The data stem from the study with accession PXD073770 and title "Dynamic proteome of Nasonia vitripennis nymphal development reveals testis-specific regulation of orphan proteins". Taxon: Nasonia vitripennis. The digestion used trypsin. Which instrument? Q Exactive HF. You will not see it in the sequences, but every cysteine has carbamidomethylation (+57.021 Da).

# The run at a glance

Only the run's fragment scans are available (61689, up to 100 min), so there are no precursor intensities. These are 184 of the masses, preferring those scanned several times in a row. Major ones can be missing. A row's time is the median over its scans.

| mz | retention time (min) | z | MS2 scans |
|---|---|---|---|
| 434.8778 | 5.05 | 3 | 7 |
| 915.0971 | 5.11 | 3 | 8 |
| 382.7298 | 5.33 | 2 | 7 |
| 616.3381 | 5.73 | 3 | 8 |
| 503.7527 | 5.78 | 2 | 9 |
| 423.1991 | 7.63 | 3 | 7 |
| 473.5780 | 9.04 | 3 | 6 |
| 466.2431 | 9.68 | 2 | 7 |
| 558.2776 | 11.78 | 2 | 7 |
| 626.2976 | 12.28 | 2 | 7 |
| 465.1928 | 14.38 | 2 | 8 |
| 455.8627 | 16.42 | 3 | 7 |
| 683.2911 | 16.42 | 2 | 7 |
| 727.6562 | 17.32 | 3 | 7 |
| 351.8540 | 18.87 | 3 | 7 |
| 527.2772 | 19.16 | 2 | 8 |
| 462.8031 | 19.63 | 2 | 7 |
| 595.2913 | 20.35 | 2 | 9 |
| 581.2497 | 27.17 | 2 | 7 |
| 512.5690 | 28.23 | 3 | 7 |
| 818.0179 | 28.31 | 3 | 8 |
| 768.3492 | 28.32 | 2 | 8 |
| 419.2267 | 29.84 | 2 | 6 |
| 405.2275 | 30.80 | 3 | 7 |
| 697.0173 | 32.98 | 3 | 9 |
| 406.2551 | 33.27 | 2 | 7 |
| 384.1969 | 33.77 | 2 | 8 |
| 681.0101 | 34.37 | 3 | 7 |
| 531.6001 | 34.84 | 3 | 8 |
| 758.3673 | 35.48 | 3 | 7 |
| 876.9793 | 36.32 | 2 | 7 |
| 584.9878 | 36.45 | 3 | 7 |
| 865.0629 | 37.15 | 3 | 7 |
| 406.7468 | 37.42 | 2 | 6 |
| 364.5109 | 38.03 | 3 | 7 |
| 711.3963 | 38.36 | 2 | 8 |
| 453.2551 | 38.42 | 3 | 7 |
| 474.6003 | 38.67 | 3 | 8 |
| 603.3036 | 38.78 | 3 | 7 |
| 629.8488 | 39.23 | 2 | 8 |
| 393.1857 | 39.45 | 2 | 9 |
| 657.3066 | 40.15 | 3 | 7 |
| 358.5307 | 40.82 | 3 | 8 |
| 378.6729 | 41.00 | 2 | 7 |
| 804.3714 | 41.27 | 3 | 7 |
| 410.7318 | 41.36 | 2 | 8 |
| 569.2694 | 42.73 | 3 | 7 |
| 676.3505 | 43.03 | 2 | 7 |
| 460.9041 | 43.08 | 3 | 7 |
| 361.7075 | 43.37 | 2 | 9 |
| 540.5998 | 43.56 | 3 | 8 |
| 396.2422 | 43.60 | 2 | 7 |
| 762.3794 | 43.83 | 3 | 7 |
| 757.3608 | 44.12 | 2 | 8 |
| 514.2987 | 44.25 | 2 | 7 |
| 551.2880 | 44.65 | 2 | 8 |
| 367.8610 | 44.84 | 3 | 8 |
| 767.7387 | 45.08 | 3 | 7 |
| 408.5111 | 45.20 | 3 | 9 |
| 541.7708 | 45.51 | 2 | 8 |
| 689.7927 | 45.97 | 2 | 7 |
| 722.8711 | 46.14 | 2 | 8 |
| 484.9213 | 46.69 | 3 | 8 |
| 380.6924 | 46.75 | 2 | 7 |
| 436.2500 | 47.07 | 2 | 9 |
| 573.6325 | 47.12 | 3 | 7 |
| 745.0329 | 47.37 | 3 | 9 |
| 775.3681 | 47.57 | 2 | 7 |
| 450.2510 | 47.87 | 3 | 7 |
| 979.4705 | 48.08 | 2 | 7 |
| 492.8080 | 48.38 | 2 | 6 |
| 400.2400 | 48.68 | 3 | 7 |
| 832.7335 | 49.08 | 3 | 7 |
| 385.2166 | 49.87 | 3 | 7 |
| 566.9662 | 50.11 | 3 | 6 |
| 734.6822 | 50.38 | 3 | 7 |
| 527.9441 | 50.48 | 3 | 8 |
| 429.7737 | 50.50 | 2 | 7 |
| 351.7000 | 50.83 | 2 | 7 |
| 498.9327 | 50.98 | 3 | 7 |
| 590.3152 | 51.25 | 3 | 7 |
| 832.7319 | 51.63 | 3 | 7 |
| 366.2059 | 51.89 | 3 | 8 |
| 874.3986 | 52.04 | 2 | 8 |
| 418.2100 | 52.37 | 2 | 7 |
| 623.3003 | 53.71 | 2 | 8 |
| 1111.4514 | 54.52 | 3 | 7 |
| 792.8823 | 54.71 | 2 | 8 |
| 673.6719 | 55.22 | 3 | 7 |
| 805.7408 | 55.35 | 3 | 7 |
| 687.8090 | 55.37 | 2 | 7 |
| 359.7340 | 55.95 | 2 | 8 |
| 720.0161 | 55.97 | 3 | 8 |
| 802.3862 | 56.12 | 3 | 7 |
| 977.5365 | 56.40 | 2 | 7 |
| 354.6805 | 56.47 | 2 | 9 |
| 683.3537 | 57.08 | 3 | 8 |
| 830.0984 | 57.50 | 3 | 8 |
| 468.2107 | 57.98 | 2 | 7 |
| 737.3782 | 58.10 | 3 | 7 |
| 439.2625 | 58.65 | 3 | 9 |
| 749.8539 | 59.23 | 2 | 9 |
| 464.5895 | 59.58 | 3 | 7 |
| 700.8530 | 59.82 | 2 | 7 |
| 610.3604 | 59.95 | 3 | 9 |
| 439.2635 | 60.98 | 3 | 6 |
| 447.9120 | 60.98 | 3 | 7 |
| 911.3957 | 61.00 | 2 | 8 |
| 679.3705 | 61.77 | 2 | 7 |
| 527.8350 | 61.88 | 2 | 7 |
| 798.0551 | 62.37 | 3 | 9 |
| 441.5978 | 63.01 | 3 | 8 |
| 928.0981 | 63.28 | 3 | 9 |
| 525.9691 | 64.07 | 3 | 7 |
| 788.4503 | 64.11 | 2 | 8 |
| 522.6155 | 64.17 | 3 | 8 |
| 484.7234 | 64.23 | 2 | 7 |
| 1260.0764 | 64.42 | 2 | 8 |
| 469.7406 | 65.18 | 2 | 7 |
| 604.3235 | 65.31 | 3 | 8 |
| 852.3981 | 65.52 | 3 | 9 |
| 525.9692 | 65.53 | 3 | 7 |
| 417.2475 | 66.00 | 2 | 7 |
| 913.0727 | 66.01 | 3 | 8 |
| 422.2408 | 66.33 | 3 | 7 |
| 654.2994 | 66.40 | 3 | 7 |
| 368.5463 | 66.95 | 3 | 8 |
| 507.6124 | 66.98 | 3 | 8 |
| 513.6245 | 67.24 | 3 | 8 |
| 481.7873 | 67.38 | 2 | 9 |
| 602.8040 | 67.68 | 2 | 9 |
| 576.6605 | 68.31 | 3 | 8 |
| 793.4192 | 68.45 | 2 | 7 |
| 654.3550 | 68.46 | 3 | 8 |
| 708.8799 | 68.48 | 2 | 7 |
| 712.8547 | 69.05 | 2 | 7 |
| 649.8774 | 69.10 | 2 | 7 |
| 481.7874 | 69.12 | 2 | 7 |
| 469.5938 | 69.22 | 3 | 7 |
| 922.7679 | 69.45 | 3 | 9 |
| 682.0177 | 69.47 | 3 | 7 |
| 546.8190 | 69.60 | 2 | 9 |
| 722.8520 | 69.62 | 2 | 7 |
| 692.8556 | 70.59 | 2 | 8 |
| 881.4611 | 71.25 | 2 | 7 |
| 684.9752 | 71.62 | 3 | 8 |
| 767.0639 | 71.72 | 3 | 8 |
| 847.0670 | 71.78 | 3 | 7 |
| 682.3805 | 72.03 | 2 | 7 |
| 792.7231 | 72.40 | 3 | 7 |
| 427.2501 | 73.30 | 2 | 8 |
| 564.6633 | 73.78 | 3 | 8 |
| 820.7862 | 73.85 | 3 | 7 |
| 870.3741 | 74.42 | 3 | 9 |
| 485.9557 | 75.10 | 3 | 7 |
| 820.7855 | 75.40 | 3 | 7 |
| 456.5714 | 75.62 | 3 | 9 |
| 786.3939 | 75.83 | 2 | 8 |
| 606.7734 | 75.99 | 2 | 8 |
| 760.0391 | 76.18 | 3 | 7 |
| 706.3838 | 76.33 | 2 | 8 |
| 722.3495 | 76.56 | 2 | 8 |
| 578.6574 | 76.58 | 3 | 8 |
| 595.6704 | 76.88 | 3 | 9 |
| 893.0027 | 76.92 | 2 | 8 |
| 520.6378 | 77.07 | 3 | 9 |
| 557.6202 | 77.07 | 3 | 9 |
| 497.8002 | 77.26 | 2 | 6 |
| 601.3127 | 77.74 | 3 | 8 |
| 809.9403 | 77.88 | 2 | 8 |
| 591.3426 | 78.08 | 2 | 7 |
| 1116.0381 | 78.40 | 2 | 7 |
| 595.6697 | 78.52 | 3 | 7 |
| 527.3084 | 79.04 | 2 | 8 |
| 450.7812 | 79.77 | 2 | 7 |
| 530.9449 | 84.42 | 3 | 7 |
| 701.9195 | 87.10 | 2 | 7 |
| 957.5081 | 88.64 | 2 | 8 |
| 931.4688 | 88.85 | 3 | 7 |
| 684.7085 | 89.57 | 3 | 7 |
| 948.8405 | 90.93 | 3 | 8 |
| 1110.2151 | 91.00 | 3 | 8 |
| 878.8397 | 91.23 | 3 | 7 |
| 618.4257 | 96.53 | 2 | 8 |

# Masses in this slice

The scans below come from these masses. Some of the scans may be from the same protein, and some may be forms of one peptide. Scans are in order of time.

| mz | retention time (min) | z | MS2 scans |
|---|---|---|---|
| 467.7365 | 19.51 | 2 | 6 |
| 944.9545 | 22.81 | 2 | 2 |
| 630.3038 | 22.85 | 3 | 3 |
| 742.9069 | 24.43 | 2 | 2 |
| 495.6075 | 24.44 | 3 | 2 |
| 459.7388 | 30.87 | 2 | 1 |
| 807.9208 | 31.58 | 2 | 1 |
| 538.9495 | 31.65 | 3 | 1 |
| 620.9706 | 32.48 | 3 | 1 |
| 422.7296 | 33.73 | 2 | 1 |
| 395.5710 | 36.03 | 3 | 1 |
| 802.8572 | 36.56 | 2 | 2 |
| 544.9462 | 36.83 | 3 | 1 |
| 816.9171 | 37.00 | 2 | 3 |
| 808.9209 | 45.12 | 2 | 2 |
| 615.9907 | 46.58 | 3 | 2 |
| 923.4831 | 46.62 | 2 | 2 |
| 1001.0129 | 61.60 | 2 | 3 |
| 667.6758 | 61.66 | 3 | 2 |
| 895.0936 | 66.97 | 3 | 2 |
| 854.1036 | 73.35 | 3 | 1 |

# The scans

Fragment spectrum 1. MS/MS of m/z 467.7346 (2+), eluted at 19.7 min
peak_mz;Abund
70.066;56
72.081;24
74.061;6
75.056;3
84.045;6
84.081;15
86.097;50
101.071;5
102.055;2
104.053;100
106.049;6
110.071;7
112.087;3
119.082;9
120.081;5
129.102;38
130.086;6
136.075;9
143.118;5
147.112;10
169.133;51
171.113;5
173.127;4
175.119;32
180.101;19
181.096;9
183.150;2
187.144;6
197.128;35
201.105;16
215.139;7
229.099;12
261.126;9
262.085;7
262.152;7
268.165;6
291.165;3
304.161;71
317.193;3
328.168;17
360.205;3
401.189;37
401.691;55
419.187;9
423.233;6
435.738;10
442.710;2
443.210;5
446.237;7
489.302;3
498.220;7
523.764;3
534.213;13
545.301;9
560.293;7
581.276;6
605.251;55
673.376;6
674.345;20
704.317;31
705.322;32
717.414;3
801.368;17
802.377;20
Sequences that fit:
#1 LM[Oxidation]EVEAAR (confidence 0.98)
Assignments: 104.053 = imm. M; 86.097 = imm. L/I; 197.128 = b(2)-CH4SO; 175.119 = y(1); 72.081 = imm. V; 674.345 = y(6); 435.738 = prec-CH4SO^2; 545.301 = y(5); 261.126 = b(2); 446.237 = y(4); 84.045 = imm. E-H2O; 317.193 = y(3); 112.087 = imm. R-NH3; 102.055 = imm. E

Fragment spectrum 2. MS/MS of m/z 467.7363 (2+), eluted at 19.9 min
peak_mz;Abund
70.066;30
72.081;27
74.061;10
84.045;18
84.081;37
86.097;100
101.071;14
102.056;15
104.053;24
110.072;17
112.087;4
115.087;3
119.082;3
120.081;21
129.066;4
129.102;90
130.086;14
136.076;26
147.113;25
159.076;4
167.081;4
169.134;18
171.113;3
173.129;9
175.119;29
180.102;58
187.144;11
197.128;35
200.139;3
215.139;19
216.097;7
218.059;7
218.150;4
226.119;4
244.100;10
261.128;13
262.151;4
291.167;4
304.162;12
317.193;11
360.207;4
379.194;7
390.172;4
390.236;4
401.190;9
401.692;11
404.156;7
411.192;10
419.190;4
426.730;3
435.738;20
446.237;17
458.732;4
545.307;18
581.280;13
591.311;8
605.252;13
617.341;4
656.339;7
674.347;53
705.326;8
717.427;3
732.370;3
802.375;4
The same precursor as scan 1 and at about the same time. Recurring here: scan 1's b(2), y(1), y(3), y(4), y(5) and y(6).
Sequences that fit:
#1 LM[Oxidation]EVEAAR (confidence 0.99)
Assignments: 86.097 = imm. L/I; 674.347 = y(6); 197.128 = b(2)-CH4SO; 175.119 = y(1); 72.081 = imm. V; 104.053 = imm. M; 435.738 = prec-CH4SO^2; 545.307 = y(5); 84.045 = imm. E-H2O; 446.237 = y(4); 102.056 = imm. E; 261.128 = b(2); 317.193 = y(3); 411.192 = y(7)^2; 656.339 = y(6)-H2O; 379.194 = y(7)-CH4SO^2; 390.172 = b(3); 112.087 = imm. R-NH3; 458.732 = prec-H2O^2

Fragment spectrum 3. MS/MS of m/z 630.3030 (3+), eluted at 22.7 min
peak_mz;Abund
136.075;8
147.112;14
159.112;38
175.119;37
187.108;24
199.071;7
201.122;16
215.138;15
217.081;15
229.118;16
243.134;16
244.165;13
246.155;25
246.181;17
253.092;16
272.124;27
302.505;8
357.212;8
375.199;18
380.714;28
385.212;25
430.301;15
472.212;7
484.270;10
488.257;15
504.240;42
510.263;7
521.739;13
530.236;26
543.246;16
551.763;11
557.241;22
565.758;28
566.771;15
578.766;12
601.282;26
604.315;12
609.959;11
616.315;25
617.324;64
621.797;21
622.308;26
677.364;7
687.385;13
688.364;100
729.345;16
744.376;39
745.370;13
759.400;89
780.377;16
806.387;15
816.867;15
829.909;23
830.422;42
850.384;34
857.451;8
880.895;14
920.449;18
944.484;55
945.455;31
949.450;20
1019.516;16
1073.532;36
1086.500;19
Sequences that fit:
#1 KRADEESENAAALEEAR (confidence 0.99)
Assignments: 688.364 = y(6); 759.400 = y(7); 617.324 = y(5); 944.484 = y(9); 504.240 = y(4); 830.422 = y(8); 175.119 = y(1); 1073.532 = y(10); 565.758 = b(10)^2; 530.236 = b(9)^2; 601.282 = b(11)^2; 246.155 = y(2); 557.241 = b(10)-NH3^2; 375.199 = y(3); 729.345 = b(6); 243.134 = LE internal; 217.081 = ES internal; 215.138 = LE-CO internal; 880.895 = y(16)^2; 472.212 = RADE internal; 199.071 = ES-H2O internal
Probable co-eluting peptide: SVESLQQNAQR, charge 2, m/z 630.32; its peaks: 187.108 = b(2); 488.257 = y(4); 616.315 = y(5); 744.376 = y(6); 857.451 = y(7)

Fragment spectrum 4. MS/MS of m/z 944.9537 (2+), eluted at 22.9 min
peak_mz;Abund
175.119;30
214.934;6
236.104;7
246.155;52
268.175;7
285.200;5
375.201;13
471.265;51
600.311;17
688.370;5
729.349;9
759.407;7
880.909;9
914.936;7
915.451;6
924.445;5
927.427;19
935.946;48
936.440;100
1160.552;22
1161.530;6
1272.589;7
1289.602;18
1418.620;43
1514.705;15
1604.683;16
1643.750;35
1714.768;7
Same neutral mass as scan 3, at another charge and at about the same time. Recurring here: that scan's b(6), y(1), y(2), y(3), y(6), y(7) and y(16)^2.
Sequences that fit:
#1 KRADEESENAAALEEAR (confidence 0.99)
Assignments: 936.440 = prec-NH3^2; 246.155 = y(2); 471.265 = b(4); 935.946 = prec-H2O^2; 1418.620 = y(13); 1643.750 = b(15); 175.119 = y(1); 1160.552 = y(11); 927.427 = b(8)-H2O; 1289.602 = y(12); 600.311 = b(5); 1604.683 = y(15); 1514.705 = b(14); 375.201 = y(3); 729.349 = b(6); 880.909 = y(16)^2; 1272.589 = b(12); 1714.768 = b(16); 268.175 = b(2)-NH3; 759.407 = y(7); 688.370 = y(6); 285.200 = b(2)

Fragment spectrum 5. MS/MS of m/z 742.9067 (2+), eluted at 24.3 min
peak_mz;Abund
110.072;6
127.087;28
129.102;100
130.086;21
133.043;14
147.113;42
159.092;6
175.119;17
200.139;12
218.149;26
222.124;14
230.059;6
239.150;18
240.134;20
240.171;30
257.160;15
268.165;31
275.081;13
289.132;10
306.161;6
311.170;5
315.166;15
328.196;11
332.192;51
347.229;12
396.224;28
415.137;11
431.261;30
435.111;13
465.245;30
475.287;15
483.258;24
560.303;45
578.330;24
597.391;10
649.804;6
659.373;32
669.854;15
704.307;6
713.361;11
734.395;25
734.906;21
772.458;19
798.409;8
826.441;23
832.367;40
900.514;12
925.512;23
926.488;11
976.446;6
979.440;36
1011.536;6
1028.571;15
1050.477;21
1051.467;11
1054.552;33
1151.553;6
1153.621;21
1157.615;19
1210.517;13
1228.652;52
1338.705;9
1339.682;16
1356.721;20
Sequences that fit:
#1 KQAEQQLVEVNAK (confidence 0.99)
Assignments: 129.102 = y(1)-H2O; 1228.652 = y(11); 332.192 = y(3); 560.303 = y(5); 147.113 = y(1); 1054.552 = b(9); 659.373 = y(6); 431.261 = y(4); 218.149 = y(2); 734.395 = prec-NH3^2; 826.441 = b(7); 925.512 = b(8); 1153.621 = b(10); 130.086 = y(1)-NH3; 1356.721 = y(12); 240.134 = b(2)-NH3; 772.458 = y(7); 1157.615 = y(10); 239.150 = b(2)-H2O; 1339.682 = y(12)-NH3; 669.854 = b(12)^2; 1028.571 = y(9); 257.160 = b(2); 315.166 = y(3)-NH3; 900.514 = y(8); 200.139 = y(2)-H2O; 328.196 = b(3); 713.361 = b(6); 1338.705 = b(12); 311.170 = b(3)-NH3

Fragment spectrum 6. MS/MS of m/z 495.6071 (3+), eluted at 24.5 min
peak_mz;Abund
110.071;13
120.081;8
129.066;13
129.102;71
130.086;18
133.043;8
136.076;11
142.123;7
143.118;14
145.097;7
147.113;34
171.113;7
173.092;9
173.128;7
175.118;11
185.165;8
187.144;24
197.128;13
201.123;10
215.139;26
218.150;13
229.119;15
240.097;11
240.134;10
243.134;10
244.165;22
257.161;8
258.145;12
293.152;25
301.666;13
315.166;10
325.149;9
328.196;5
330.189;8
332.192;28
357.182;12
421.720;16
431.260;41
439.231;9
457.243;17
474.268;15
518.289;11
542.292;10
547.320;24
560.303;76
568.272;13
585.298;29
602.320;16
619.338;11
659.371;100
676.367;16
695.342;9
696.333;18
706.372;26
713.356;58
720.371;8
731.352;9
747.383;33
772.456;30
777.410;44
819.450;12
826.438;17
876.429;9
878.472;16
The same neutral mass as scan 5, in a different charge state and at about the same time. Shared peaks include scan 5's b(7), y(1), y(2), y(3), y(4), y(5), y(6) and y(7).
Sequences that fit:
#1 KQAEQQLVEVNAK (confidence 0.99)
Assignments: 659.371 = y(6); 560.303 = y(5); 129.102 = y(1)-H2O; 713.356 = b(6); 431.260 = y(4); 147.113 = y(1); 772.456 = y(7); 585.298 = b(5); 332.192 = y(3); 293.152 = b(5)^2; 696.333 = b(6)-NH3; 130.086 = y(1)-NH3; 457.243 = b(4); 826.438 = b(7); 229.119 = VE internal; 218.150 = y(2); 568.272 = b(5)-NH3; 357.182 = b(6)^2; 201.123 = y(2)-NH3; 240.134 = b(2)-NH3; 315.166 = y(3)-NH3; 542.292 = y(5)-H2O; 695.342 = b(6)-H2O; 439.231 = b(4)-H2O; 257.161 = b(2); 330.189 = y(6)^2; 120.081 = b(2)-H2O^2; 328.196 = b(3)

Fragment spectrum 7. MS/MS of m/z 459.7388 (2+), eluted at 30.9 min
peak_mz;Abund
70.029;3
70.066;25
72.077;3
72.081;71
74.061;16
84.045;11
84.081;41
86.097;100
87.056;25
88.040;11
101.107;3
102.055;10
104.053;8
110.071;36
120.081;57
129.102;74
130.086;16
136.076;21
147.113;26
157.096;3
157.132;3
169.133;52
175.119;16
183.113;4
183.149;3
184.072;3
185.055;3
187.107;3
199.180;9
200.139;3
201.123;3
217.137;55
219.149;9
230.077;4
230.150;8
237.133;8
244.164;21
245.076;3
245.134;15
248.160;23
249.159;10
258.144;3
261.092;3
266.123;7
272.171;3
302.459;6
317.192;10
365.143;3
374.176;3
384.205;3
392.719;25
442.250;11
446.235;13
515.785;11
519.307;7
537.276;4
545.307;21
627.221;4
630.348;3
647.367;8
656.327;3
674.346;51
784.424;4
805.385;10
Compared with scan 1, this peptide measures about 15.99 Da lighter. Shared peaks include that scan's y(1), y(3), y(4), y(5) and y(6). Moved by the same mass: that scan's b(2) to 245.134.
Sequences that fit:
#1 LMEVEAAR (confidence 0.99)
Assignments: 86.097 = imm. L/I; 72.081 = imm. V; 217.137 = a(2); 674.346 = y(6); 545.307 = y(5); 175.119 = y(1); 245.134 = b(2); 446.235 = y(4); 84.045 = imm. E-H2O; 102.055 = imm. E; 317.192 = y(3); 805.385 = y(7); 104.053 = imm. M; 656.327 = y(6)-H2O; 374.176 = b(3)

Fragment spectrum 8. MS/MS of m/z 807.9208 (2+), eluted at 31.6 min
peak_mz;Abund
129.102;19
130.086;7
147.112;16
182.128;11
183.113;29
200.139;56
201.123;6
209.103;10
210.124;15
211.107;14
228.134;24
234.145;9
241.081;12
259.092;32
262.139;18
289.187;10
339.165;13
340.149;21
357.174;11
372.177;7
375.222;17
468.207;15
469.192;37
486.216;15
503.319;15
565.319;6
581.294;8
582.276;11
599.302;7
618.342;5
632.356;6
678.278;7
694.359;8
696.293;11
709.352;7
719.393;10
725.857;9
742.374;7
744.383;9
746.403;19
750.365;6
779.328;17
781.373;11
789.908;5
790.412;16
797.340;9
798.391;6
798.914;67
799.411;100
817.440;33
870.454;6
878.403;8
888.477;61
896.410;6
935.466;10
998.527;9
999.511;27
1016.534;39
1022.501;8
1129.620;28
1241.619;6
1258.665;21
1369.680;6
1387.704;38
Sequences that fit:
#1 QVEELQAANEKLDK (confidence 0.99)
Assignments: 799.411 = prec-NH3^2; 798.914 = prec-H2O^2; 888.477 = y(8); 200.139 = a(2); 1016.534 = y(9); 1387.704 = y(12); 469.192 = b(4)-NH3; 817.440 = y(7); 259.092 = EE internal; 1129.620 = y(10); 999.511 = y(9)-NH3; 228.134 = b(2); 340.149 = b(3)-NH3; 1258.665 = y(11); 746.403 = y(6); 129.102 = y(1)-H2O; 262.139 = y(2); 375.222 = y(3); 147.112 = y(1); 468.207 = b(4)-H2O; 486.216 = b(4); 210.124 = b(2)-H2O; 503.319 = y(4); 211.107 = b(2)-NH3; 339.165 = b(3)-H2O; 241.081 = EE-H2O internal; 582.276 = b(5)-NH3; 781.373 = b(7)-NH3; 357.174 = b(3); 725.857 = b(13)-H2O^2; 998.527 = y(9)-H2O; 694.359 = y(12)^2; 581.294 = b(5)-H2O; 130.086 = y(1)-NH3; 599.302 = b(5); 372.177 = EEL internal; 709.352 = b(6)-H2O; 798.391 = b(7); 565.319 = y(10)^2; 632.356 = y(5)

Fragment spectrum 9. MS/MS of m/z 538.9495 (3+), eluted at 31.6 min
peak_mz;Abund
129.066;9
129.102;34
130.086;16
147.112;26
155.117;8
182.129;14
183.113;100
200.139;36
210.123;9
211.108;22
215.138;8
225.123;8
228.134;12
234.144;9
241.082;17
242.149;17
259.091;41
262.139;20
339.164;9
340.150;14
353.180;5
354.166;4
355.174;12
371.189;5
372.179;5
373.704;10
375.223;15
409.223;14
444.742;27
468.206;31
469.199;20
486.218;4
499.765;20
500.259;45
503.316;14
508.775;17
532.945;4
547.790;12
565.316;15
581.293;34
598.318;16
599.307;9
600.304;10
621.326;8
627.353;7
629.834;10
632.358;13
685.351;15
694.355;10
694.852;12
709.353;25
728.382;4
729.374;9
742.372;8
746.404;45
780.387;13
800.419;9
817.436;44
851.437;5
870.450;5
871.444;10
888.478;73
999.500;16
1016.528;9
The same neutral mass as scan 8, in a different charge state and at about the same time. Shared peaks include scan 8's y(4), y(5), y(6), y(7), y(8), y(9), y(10)^2 and y(12)^2.
Sequences that fit:
#1 QVEELQAANEKLDK (confidence 0.99)
Assignments: 888.478 = y(8); 746.404 = y(6); 500.259 = y(9)-NH3^2; 817.436 = y(7); 259.091 = EE internal; 200.139 = a(2); 581.293 = b(5)-H2O; 129.102 = y(1)-H2O; 468.206 = b(4)-H2O; 444.742 = y(8)^2; 147.112 = y(1); 709.353 = b(6)-H2O; 211.108 = b(2)-NH3; 499.765 = y(9)-H2O^2; 262.139 = y(2); 469.199 = b(4)-NH3; 241.082 = EE-H2O internal; 508.775 = y(9)^2; 242.149 = LQ internal; 130.086 = y(1)-NH3; 999.500 = y(9)-NH3; 375.223 = y(3); 565.316 = y(10)^2; 685.351 = y(12)-H2O^2; 409.223 = y(7)^2; 503.316 = y(4); 340.150 = b(3)-NH3; 632.358 = y(5); 780.387 = b(7)-H2O; 228.134 = b(2); 694.852 = y(12)^2 iso1; 629.834 = y(11)^2; 871.444 = y(8)-NH3; 694.355 = y(12)^2; 373.704 = y(6)^2; 729.374 = y(6)-NH3; 210.123 = b(2)-H2O; 1016.528 = y(9); 339.164 = b(3)-H2O; 599.307 = b(5); 800.419 = y(7)-NH3; 621.326 = y(11)-NH3^2; 353.180 = ELQ-H2O internal; 371.189 = ELQ internal; 486.218 = b(4); 728.382 = y(6)-H2O; 532.945 = prec-H2O^3

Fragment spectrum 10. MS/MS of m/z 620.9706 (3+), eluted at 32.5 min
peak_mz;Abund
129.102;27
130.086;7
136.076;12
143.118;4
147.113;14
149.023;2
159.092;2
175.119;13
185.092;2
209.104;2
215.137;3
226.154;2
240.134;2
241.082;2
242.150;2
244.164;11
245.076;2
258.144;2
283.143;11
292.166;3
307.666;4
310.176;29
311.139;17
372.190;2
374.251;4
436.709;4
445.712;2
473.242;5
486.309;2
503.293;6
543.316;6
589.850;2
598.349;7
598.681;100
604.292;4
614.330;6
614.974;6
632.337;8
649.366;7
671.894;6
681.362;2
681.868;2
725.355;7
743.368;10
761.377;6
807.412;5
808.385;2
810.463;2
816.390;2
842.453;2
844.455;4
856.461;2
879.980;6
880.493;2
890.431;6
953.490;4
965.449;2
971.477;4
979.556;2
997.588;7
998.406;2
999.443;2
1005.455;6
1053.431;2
Sequences that fit:
#1 ETLRDQLDEEEEAKR (confidence 0.99)
Assignments: 175.119 = y(1); 743.368 = b(6); 632.337 = y(5); 725.355 = b(6)-H2O; 1005.455 = y(8); 614.330 = y(5)-H2O; 503.293 = y(4); 761.377 = y(6); 614.974 = prec-H2O^3; 890.431 = y(7); 436.709 = y(7)-H2O^2; 971.477 = b(8); 374.251 = y(3); 307.666 = y(5)-H2O^2; 445.712 = y(7)^2; 372.190 = b(6)^2; 856.461 = b(7)

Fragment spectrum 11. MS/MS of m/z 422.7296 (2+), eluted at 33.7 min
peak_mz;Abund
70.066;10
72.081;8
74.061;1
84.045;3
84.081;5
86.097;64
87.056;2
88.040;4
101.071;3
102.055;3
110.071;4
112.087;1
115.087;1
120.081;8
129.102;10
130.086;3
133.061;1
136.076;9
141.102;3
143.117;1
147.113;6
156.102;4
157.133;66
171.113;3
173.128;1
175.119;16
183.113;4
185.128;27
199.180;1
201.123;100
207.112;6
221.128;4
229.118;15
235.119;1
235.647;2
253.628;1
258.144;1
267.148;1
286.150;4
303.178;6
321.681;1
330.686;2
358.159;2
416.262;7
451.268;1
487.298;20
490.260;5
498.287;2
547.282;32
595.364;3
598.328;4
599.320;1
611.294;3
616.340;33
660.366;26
Sequences that fit:
#1 DIEALQR (confidence 0.99)
Assignments: 201.123 = a(2); 157.133 = AL-CO internal; 86.097 = imm. L/I; 616.340 = y(5); 185.128 = AL internal; 487.298 = y(4); 175.119 = y(1); 229.118 = b(2); 416.262 = y(3); 303.178 = y(2); 598.328 = y(5)-H2O; 286.150 = y(2)-NH3; 88.040 = a(1); 102.055 = imm. E; 84.045 = imm. E-H2O; 101.071 = imm. Q; 358.159 = b(3); 112.087 = imm. R-NH3

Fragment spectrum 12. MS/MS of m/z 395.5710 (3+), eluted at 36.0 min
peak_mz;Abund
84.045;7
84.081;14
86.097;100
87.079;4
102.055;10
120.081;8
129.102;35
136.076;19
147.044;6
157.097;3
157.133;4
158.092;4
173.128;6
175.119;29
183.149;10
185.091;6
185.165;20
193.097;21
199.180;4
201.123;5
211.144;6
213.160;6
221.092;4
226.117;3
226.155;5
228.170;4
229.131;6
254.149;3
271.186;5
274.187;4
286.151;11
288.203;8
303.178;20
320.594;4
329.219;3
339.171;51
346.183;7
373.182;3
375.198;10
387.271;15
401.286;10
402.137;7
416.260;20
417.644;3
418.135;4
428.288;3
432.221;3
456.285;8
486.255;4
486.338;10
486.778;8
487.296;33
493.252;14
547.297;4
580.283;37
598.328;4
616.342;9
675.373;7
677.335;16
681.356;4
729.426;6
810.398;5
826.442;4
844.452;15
Compared with scan 11, the neutral mass is about 340.25 Da heavier. Recurring here: that scan's y(1), y(2), y(3), y(4) and y(5).
Sequences that fit:
#1 LVKDIEALQR (confidence 0.99)
Assignments: 86.097 = imm. L/I; 487.296 = y(4); 175.119 = y(1); 416.260 = y(3); 185.165 = a(2); 303.178 = y(2); 844.452 = y(7); 84.081 = imm. K-NH3; 286.151 = y(2)-NH3; 102.055 = imm. E; 616.342 = y(5); 486.778 = y(8)^2; 456.285 = b(4); 84.045 = imm. E-H2O; 729.426 = y(6); 213.160 = b(2); 598.328 = y(5)-H2O; 826.442 = y(7)-H2O; 158.092 = y(1)-NH3; 486.255 = KDIE internal; 228.170 = VK internal; 428.288 = a(4)
Probable co-eluting peptide: LPSFGNR, charge 2, m/z 395.71; its peaks: 211.144 = b(2); 346.183 = y(3); 493.252 = y(4); 580.283 = y(5); 677.335 = y(6)

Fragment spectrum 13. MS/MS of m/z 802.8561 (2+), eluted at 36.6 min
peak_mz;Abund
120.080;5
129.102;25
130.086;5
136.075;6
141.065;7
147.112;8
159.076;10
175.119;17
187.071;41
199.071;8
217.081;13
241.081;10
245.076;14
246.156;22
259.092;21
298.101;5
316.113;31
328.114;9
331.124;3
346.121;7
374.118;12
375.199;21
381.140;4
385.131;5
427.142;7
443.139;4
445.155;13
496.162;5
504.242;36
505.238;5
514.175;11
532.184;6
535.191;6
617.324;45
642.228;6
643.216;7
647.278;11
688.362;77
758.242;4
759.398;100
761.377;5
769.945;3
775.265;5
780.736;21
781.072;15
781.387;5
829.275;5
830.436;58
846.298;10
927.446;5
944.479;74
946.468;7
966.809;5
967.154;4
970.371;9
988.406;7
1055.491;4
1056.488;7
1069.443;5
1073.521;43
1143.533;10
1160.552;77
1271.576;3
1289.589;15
Relative to scan 3, the neutral mass is about 284.19 Da lighter. Recurring here: scan 3's y(3), y(4), y(5), y(6), y(7), y(8), y(9) and y(10). Shifted by that mass: scan 3's b(6) to 445.155 (b(4) here).
Sequences that fit:
#1 ADEESENAAALEEAR (confidence 0.99)
Assignments: 759.398 = y(7); 1160.552 = y(11); 688.362 = y(6); 944.479 = y(9); 830.436 = y(8); 617.324 = y(5); 1073.521 = y(10); 187.071 = b(2); 504.242 = y(4); 316.113 = b(3); 246.156 = y(2); 259.092 = EE internal; 375.199 = y(3); 175.119 = y(1); 1289.589 = y(12); 245.076 = DE internal; 445.155 = b(4); 217.081 = ES internal; 374.118 = DEE internal; 514.175 = b(5)-H2O; 159.076 = a(2); 1143.533 = y(11)-NH3; 241.081 = EE-H2O internal; 328.114 = EES-H2O internal; 970.371 = b(10)-H2O; 199.071 = ES-H2O internal; 346.121 = EES internal; 643.216 = b(6)-H2O; 427.142 = b(4)-H2O; 1056.488 = y(10)-NH3; 532.184 = b(5); 298.101 = b(3)-H2O; 927.446 = y(9)-NH3; 758.242 = b(7)-NH3; 1271.576 = y(12)-H2O; 331.124 = SEN internal

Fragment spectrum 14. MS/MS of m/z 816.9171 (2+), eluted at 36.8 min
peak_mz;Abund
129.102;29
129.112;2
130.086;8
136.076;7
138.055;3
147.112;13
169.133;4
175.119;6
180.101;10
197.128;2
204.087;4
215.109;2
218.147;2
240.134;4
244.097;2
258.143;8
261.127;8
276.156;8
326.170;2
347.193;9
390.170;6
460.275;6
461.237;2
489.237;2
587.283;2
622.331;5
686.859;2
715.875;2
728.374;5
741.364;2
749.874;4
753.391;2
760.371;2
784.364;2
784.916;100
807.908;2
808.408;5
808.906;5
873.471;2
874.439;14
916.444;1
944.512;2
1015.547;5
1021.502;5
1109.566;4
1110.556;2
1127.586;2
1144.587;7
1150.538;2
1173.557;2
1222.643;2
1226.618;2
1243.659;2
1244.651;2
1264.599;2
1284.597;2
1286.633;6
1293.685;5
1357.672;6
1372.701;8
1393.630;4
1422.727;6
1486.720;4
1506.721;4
Relative to scan 2, the neutral mass is about 698.36 Da heavier. Recurring here: scan 2's b(2) and b(3). Shifted by that mass: scan 2's y(1) to 873.471 (y(7) here), y(3) to 1015.547 (y(9) here), y(4) to 1144.587 (y(10) here), y(5) to 1243.659 (y(11) here), y(6) to 1372.701 (y(12) here).
Sequences that fit:
#1 LM[Oxidation]EVEAARQELAEK (confidence 0.99)
Assignments: 784.916 = prec-CH4SO^2; 129.102 = y(1)-H2O; 147.112 = y(1); 347.193 = y(3); 261.127 = b(2); 276.156 = y(2); 258.143 = y(2)-H2O; 1372.701 = y(12); 130.086 = y(1)-NH3; 1144.587 = y(10); 460.275 = y(4); 390.170 = b(3); 1357.672 = b(12); 1286.633 = b(11); 808.906 = prec-NH3^2 iso1; 728.374 = y(13)-CH4SO^2; 622.331 = y(11)^2; 808.408 = prec-NH3^2; 1015.547 = y(9); 1486.720 = b(13); 1222.643 = b(11)-CH4SO; 197.128 = b(2)-CH4SO; 760.371 = y(13)^2; 1173.557 = b(10); 587.283 = b(10)^2; 944.512 = y(8); 1127.586 = y(10)-NH3; 129.112 = imm. R; 1243.659 = y(11); 489.237 = b(4); 807.908 = prec-H2O^2; 1226.618 = y(11)-NH3; 873.471 = y(7); 326.170 = b(3)-CH4SO; 686.859 = y(12)^2; 916.444 = b(8)
Probable co-eluting peptide: KLENEFPNSINSSR, charge 2, m/z 817.91; its peaks: 175.119 = y(1); 874.439 = y(8); 1021.502 = y(9); 1150.538 = y(10); 1393.630 = y(12); 1506.721 = y(13)

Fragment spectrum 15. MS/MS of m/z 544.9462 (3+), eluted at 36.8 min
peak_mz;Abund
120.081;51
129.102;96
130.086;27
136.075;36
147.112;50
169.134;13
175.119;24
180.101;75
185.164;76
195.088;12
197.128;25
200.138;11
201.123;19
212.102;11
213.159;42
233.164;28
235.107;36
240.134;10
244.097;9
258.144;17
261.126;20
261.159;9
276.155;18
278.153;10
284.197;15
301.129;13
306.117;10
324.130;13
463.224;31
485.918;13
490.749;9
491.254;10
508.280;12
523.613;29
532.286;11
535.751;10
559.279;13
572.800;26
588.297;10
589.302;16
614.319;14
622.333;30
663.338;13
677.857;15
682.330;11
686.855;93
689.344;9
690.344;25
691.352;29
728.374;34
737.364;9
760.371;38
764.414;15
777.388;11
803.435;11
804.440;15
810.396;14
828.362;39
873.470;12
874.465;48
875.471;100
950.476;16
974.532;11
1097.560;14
Same neutral mass as scan 14, in a different charge state and at about the same time. Shared peaks include that scan's b(2), y(1), y(2), y(7), y(11)^2, y(12)^2 and y(13)^2.
Sequences that fit:
#1 LM[Oxidation]EVEAARQELAEK (confidence 0.99)
Assignments: 129.102 = y(1)-H2O; 686.855 = y(12)^2; 147.112 = y(1); 760.371 = y(13)^2; 728.374 = y(13)-CH4SO^2; 622.333 = y(11)^2; 523.613 = prec-CH4SO^3; 130.086 = y(1)-NH3; 572.800 = y(10)^2; 197.128 = b(2)-CH4SO; 261.126 = b(2); 276.155 = y(2); 258.144 = y(2)-H2O; 873.470 = y(7); 508.280 = y(9)^2

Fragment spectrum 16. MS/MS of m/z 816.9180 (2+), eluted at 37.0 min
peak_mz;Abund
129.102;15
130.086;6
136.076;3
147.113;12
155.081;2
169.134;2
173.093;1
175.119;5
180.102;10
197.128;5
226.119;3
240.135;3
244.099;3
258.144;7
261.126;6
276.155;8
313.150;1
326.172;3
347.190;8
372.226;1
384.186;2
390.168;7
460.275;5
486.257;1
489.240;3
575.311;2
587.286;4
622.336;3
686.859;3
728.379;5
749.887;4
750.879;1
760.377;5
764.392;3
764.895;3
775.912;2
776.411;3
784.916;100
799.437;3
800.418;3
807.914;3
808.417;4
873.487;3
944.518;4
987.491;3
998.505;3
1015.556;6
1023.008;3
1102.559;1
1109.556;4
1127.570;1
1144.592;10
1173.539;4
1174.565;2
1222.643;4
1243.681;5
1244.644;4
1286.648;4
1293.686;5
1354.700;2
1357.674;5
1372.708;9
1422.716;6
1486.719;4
The same precursor as scan 14 and at about the same time. Recurring here: that scan's y(8), y(9), y(10), y(11), y(11)^2, y(12), y(12)^2 and y(13)^2.
Sequences that fit:
#1 LM[Oxidation]EVEAARQELAEK (confidence 0.99)
Assignments: 784.916 = prec-CH4SO^2; 129.102 = y(1)-H2O; 147.113 = y(1); 1144.592 = y(10); 1372.708 = y(12); 276.155 = y(2); 347.190 = y(3); 390.168 = b(3); 258.144 = y(2)-H2O; 261.126 = b(2); 1015.556 = y(9); 1422.716 = b(13)-CH4SO; 130.086 = y(1)-NH3; 460.275 = y(4); 760.377 = y(13)^2; 1293.686 = b(12)-CH4SO; 1357.674 = b(12); 197.128 = b(2)-CH4SO; 728.379 = y(13)-CH4SO^2; 1243.681 = y(11); 1173.539 = b(10); 1109.556 = b(10)-CH4SO; 1222.643 = b(11)-CH4SO; 1486.719 = b(13); 808.417 = prec-NH3^2; 1286.648 = b(11); 944.518 = y(8); 587.286 = b(10)^2; 686.859 = y(12)^2; 326.172 = b(3)-CH4SO; 489.240 = b(4); 807.914 = prec-H2O^2; 622.336 = y(11)^2; 873.487 = y(7); 1354.700 = y(12)-H2O; 1127.570 = y(10)-NH3

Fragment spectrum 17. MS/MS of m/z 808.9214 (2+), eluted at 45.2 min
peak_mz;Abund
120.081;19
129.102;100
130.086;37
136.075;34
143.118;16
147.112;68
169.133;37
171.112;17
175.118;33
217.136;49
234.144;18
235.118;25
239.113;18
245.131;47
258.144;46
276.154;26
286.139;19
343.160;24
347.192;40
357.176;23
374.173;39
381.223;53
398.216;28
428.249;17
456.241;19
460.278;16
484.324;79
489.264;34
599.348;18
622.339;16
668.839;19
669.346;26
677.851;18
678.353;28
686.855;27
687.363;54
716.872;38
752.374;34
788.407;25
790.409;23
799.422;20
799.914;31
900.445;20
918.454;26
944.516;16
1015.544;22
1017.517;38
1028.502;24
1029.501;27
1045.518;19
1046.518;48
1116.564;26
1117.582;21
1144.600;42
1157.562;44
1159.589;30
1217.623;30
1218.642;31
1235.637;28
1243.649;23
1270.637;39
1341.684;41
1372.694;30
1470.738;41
Against scan 15, the neutral mass is about 15.99 Da lighter. Recurring here: that scan's y(1), y(2), y(11)^2 and y(12)^2. Shifted by that mass, divided by the ion's charge: that scan's b(2) to 245.131, y(13)^2 to 752.374.
Sequences that fit:
#1 LMEVEAARQELAEK (confidence 0.99)
Assignments: 129.102 = y(1)-H2O; 147.112 = y(1); 217.136 = a(2); 245.131 = b(2); 258.144 = y(2)-H2O; 1157.562 = b(10); 1144.600 = y(10); 1341.684 = b(12); 1470.738 = b(13); 347.192 = y(3); 374.173 = b(3); 1270.637 = b(11); 130.086 = y(1)-NH3; 752.374 = y(13)^2; 799.914 = prec-H2O^2; 1372.694 = y(12); 678.353 = y(12)-NH3^2; 686.855 = y(12)^2; 1029.501 = b(9) iso1; 276.154 = y(2); 1028.502 = b(9); 1243.649 = y(11); 1015.544 = y(9); 900.445 = b(8); 677.851 = y(12)-H2O^2; 944.516 = y(8); 460.278 = y(4); 622.339 = y(11)^2
Probable co-eluting peptide: VAGDLIQETPTPSASK, charge 2, m/z 807.42; its peaks: 171.112 = b(2); 234.144 = y(2); 343.160 = b(4); 456.241 = b(5); 489.264 = y(5); 687.363 = y(7); 788.407 = y(8); 1045.518 = y(10)

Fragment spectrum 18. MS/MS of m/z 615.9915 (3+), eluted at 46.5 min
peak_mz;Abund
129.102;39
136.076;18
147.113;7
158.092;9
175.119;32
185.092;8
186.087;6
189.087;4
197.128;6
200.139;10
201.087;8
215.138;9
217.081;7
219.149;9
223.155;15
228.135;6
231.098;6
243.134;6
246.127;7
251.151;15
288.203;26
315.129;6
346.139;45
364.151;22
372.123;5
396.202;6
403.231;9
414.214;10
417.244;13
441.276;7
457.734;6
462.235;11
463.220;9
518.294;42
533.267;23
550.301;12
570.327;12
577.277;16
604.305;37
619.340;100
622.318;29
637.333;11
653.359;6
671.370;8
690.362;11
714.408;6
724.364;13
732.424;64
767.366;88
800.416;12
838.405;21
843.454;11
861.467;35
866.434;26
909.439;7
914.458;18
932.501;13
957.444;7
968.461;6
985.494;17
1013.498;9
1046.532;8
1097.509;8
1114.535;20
Sequences that fit:
#1 AKGALETENAELTTELR (confidence 0.98)
Assignments: 619.340 = y(5); 732.424 = y(6); 518.294 = y(4); 861.467 = y(7); 175.119 = y(1); 288.203 = y(2); 1114.535 = b(11); 914.458 = b(9); 985.494 = b(10); 417.244 = y(3); 932.501 = y(8); 570.327 = b(6); 800.416 = b(8); 843.454 = y(7)-H2O; 200.139 = b(2); 215.138 = LT internal; 158.092 = y(1)-NH3; 671.370 = b(7); 201.087 = AE internal; 1097.509 = b(11)-NH3; 441.276 = b(5); 714.408 = y(6)-H2O; 457.734 = b(9)^2; 315.129 = ENA internal; 968.461 = b(10)-NH3; 243.134 = LE internal; 197.128 = LT-H2O internal; 653.359 = b(7)-H2O; 231.098 = ET internal; 186.087 = NA internal

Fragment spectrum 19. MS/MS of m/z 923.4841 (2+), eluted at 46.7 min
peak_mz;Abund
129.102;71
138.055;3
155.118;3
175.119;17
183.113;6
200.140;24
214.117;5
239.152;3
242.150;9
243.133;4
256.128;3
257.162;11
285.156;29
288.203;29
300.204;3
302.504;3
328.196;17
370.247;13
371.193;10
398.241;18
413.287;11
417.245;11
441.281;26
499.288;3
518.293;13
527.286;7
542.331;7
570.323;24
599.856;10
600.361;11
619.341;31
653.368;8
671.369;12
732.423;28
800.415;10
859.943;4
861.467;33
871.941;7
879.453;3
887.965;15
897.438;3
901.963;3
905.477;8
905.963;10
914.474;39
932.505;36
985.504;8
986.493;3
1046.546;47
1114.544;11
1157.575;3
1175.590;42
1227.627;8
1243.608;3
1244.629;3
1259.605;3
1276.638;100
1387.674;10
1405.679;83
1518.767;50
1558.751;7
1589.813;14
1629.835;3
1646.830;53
Same neutral mass as scan 18, at another charge and at about the same time. Shared peaks include that scan's y(1), y(2), y(3), y(4), y(5), y(6), y(7) and y(8).
Sequences that fit:
#1 AKGALETENAELTTELR (confidence 0.99)
Assignments: 1276.638 = y(11); 1405.679 = y(12); 1646.830 = y(15); 1518.767 = y(13); 1046.546 = y(9); 1175.590 = y(10); 932.505 = y(8); 861.467 = y(7); 619.341 = y(5); 288.203 = y(2); 732.423 = y(6); 441.281 = b(5); 200.140 = b(2); 570.323 = b(6); 175.119 = y(1); 328.196 = b(4); 887.965 = y(16)^2; 1589.813 = y(14); 518.293 = y(4); 370.247 = KGAL internal; 671.369 = b(7); 413.287 = a(5); 417.245 = y(3); 1114.544 = b(11); 257.162 = b(3); 800.415 = b(8); 1387.674 = y(12)-H2O; 371.193 = GALE internal; 242.150 = GAL internal; 653.368 = b(7)-H2O; 985.504 = b(10); 1227.627 = b(12); 1558.751 = b(15); 542.331 = a(6); 183.113 = b(2)-NH3; 243.133 = LE internal; 879.453 = y(16)-NH3^2; 1259.605 = y(11)-NH3; 897.438 = b(9)-NH3; 239.152 = b(3)-H2O; 1157.575 = y(10)-H2O; 300.204 = a(4)

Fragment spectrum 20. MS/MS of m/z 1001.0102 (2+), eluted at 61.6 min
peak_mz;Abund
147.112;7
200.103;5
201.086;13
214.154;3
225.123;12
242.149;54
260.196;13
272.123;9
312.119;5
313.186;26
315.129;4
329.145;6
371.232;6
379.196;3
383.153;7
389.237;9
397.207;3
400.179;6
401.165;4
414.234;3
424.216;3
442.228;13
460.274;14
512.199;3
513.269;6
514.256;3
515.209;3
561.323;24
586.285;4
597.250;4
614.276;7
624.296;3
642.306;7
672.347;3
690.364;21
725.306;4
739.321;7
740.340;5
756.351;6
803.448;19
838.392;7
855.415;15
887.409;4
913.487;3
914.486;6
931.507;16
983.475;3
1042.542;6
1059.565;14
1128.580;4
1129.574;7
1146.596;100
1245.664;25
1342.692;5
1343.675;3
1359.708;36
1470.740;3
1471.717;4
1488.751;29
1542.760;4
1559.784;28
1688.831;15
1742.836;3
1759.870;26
Sequences that fit:
#1 LQAEAENVSQQLETAELK (confidence 0.99)
Assignments: 1146.596 = y(10); 242.149 = b(2); 1359.708 = y(12); 1488.751 = y(13); 1559.784 = y(14); 1759.870 = y(16); 313.186 = b(3); 1245.664 = y(11); 561.323 = y(5); 690.364 = y(6); 803.448 = y(7); 931.507 = y(8); 855.415 = b(8); 1688.831 = y(15); 460.274 = y(4); 1059.565 = y(9); 442.228 = b(4); 260.196 = y(2); 201.086 = AE internal; 225.123 = b(2)-NH3; 389.237 = y(3); 272.123 = AEA internal; 838.392 = b(8)-NH3; 642.306 = b(6); 1129.574 = y(10)-NH3; 739.321 = b(7)-NH3; 147.112 = y(1); 329.145 = QAE internal; 756.351 = b(7); 513.269 = b(5); 1042.542 = y(9)-NH3; 914.486 = y(8)-NH3; 371.232 = y(3)-H2O; 400.179 = QAEA internal; 1342.692 = y(12)-NH3; 200.103 = QA internal; 1471.717 = y(13)-NH3; 401.165 = AEAE internal; 1128.580 = y(10)-H2O; 1542.760 = y(14)-NH3; 315.129 = AEN internal; 1742.836 = y(16)-NH3; 672.347 = y(6)-H2O; 424.216 = b(4)-H2O; 1470.740 = y(13)-H2O; 624.296 = b(6)-H2O; 414.234 = a(4); 214.154 = a(2)

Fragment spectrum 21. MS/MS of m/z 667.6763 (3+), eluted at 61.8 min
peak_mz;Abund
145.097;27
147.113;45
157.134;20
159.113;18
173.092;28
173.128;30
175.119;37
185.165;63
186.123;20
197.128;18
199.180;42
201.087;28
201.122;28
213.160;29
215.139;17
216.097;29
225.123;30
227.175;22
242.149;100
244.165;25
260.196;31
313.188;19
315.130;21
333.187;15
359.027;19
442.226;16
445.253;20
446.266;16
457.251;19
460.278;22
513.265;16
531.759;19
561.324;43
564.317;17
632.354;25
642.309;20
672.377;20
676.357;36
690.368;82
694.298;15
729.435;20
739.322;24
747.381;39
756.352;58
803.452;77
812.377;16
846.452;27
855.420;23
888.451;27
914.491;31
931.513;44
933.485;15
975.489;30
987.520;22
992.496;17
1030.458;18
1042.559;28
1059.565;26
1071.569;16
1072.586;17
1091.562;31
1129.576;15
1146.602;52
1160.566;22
The same neutral mass as scan 20, at another charge and at about the same time. The peaks in common include scan 20's y(2), y(4), y(5), y(6), y(7), y(8), y(9) and y(10).
Sequences that fit:
#1 LQAEAENVSQQLETAELK (confidence 0.99)
Assignments: 242.149 = b(2); 690.368 = y(6); 803.452 = y(7); 756.352 = b(7); 1146.602 = y(10); 147.113 = y(1); 931.513 = y(8); 561.324 = y(5); 914.491 = y(8)-NH3; 260.196 = y(2); 225.123 = b(2)-NH3; 216.097 = SQ internal; 173.092 = TA internal; 201.087 = AE internal; 145.097 = TA-CO internal; 1059.565 = y(9); 739.322 = b(7)-NH3; 855.420 = b(8); 460.278 = y(4); 315.130 = AEN internal; 642.309 = b(6); 457.251 = y(8)-H2O^2; 313.188 = b(3); 442.226 = b(4); 513.265 = b(5); 1129.576 = y(10)-NH3

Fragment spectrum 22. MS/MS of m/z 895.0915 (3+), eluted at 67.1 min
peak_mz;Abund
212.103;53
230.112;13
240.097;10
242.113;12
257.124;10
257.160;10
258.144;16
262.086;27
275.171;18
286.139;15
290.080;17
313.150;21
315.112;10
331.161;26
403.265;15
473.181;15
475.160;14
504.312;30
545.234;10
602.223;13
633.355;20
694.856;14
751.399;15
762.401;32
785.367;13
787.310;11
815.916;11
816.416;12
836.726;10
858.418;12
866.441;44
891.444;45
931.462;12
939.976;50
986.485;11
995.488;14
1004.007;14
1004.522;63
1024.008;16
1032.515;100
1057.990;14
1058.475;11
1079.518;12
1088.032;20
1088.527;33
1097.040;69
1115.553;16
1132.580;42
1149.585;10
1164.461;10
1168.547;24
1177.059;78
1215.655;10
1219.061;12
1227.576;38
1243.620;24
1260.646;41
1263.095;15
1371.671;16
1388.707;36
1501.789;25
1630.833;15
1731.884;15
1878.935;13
Sequences that fit:
#1 ASATCEGQFTELQQQLEEETKQK (confidence 0.99)
Assignments: 1032.515 = y(17)^2; 1177.059 = y(19)^2; 1097.040 = y(18)^2; 1004.522 = y(8); 212.103 = b(3)-H2O; 939.976 = y(15)^2; 891.444 = y(7); 866.441 = y(14)^2; 1132.580 = y(9); 1260.646 = y(10); 1227.576 = y(20)^2; 1388.707 = y(11); 1088.527 = y(18)-NH3^2; 762.401 = y(6); 504.312 = y(4); 262.086 = TC internal; 331.161 = b(4); 1501.789 = y(12); 1168.547 = y(19)-NH3^2; 1243.620 = y(10)-NH3; 313.150 = b(4)-H2O; 633.355 = y(5); 1088.032 = y(18)-H2O^2; 275.171 = y(2); 290.080 = CE internal; 258.144 = y(2)-NH3; 1115.553 = y(9)-NH3; 1371.671 = y(11)-NH3; 1024.008 = y(17)-NH3^2; 751.399 = y(12)^2; 1731.884 = y(14); 1263.095 = y(21)^2; 403.265 = y(3); 1630.833 = y(13); 473.181 = b(5)-H2O; 475.160 = CEGQ internal; 1004.007 = y(16)^2; 995.488 = y(16)-NH3^2; 694.856 = y(11)^2; 230.112 = b(3); 602.223 = b(6)-H2O; 1878.935 = y(15); 816.416 = y(13)^2 iso1; 1219.061 = y(20)-NH3^2; 931.462 = y(15)-NH3^2; 787.310 = b(8)-H2O; 815.916 = y(13)^2; 257.160 = y(2)-H2O; 1164.461 = b(11)-H2O; 257.124 = QQ internal

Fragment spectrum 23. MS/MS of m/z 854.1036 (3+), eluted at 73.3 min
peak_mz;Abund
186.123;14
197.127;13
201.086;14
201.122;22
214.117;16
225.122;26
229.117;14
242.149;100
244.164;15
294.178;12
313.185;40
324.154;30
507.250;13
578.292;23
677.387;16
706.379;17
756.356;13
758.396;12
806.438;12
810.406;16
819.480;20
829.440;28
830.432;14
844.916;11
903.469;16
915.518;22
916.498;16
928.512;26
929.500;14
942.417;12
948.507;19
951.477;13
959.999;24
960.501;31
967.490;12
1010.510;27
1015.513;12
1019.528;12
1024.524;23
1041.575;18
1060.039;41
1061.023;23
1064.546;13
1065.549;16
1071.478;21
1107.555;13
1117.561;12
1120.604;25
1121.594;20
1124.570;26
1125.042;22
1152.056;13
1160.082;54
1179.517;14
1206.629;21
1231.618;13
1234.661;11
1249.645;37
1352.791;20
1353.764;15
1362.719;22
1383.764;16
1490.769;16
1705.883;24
Compared with scan 21, the neutral mass is about 559.28 Da heavier. Shared peaks include that scan's b(2), b(3) and b(7). Shifted by that mass: scan 21's y(1) to 706.379 (y(7) here), y(2) to 819.480 (y(8) here), y(5) to 1120.604 (y(11) here), y(6) to 1249.645 (y(12) here), y(7) to 1362.719 (y(13) here).
Sequences that fit:
#1 LQAEAENVSQQLETAELKASAAMK (confidence 0.99)
Assignments: 242.149 = b(2); 1160.082 = y(22)^2; 1060.039 = y(20)^2; 313.185 = b(3); 1249.645 = y(12); 960.501 = y(18)^2 iso1; 225.122 = b(2)-NH3; 1124.570 = y(21)^2; 1120.604 = y(11); 959.999 = y(18)^2; 1705.883 = y(16); 578.292 = y(6); 1024.524 = y(19)^2; 1362.719 = y(13); 819.480 = y(8); 948.507 = y(9); 706.379 = y(7); 214.117 = NV internal; 1490.769 = y(14); 186.123 = NV-CO internal; 201.086 = AE internal; 951.477 = y(18)-NH3^2; 507.250 = y(5); 1231.618 = y(12)-H2O; 756.356 = b(7); 1015.513 = y(19)-H2O^2; 844.916 = y(16)-NH3^2

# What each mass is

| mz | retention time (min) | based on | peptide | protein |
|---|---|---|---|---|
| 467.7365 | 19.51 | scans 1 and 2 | LM[Oxidation]EVEAAR | Myosin heavy chain, non-muscle (A0A7M7PWB7) |
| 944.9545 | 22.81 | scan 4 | KRADEESENAAALEEAR | Myosin heavy chain, non-muscle (A0A7M7PWB7) |
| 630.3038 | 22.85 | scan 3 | KRADEESENAAALEEAR | Myosin heavy chain, non-muscle (A0A7M7PWB7) |
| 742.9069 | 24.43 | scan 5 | KQAEQQLVEVNAK | Myosin heavy chain, non-muscle (A0A7M7PWB7) |
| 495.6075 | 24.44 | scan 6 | KQAEQQLVEVNAK | Myosin heavy chain, non-muscle (A0A7M7PWB7) |
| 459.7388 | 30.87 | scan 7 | LMEVEAAR | Myosin heavy chain, non-muscle (A0A7M7PWB7) |
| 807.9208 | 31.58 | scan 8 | QVEELQAANEKLDK | Myosin heavy chain, non-muscle (A0A7M7PWB7) |
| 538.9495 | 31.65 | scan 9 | QVEELQAANEKLDK | Myosin heavy chain, non-muscle (A0A7M7PWB7) |
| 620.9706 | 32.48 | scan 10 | ETLRDQLDEEEEAKR | Myosin heavy chain, non-muscle (A0A7M7PWB7) |
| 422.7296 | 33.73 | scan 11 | DIEALQR | Myosin heavy chain, non-muscle (A0A7M7PWB7) |
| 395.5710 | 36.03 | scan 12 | LVKDIEALQR | Myosin heavy chain, non-muscle (A0A7M7PWB7) |
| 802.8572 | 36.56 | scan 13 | ADEESENAAALEEAR | Myosin heavy chain, non-muscle (A0A7M7PWB7) |
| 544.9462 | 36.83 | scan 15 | LM[Oxidation]EVEAARQELAEK | Myosin heavy chain, non-muscle (A0A7M7PWB7) |
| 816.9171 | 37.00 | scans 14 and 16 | LM[Oxidation]EVEAARQELAEK | Myosin heavy chain, non-muscle (A0A7M7PWB7) |
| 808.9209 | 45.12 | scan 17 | LMEVEAARQELAEK | Myosin heavy chain, non-muscle (A0A7M7PWB7) |
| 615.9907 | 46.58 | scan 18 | AKGALETENAELTTELR | Myosin heavy chain, non-muscle (A0A7M7PWB7) |
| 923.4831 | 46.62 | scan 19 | AKGALETENAELTTELR | Myosin heavy chain, non-muscle (A0A7M7PWB7) |
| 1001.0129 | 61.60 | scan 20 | LQAEAENVSQQLETAELK | Myosin heavy chain, non-muscle (A0A7M7PWB7) |
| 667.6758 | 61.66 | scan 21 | LQAEAENVSQQLETAELK | Myosin heavy chain, non-muscle (A0A7M7PWB7) |
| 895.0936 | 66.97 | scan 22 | ASATCEGQFTELQQQLEEETKQK | Myosin heavy chain, non-muscle (A0A7M7PWB7) |
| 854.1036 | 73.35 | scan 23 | LQAEAENVSQQLETAELKASAAMK | Myosin heavy chain, non-muscle (A0A7M7PWB7) |

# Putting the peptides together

- Scans 1, 2, 3, 4, 5, 6, 7, 8, 9, 10, 11, 12, 13, 14, 15, 16, 17, 18, 19, 20, 21, 22 and 23: 13 peptides of Myosin heavy chain, non-muscle (A0A7M7PWB7). These scans cover residues 1236-1252, 1266-1292, 1296-1342, 1357-1371, 1389-1405 and 1408-1431 of its 2009 residues.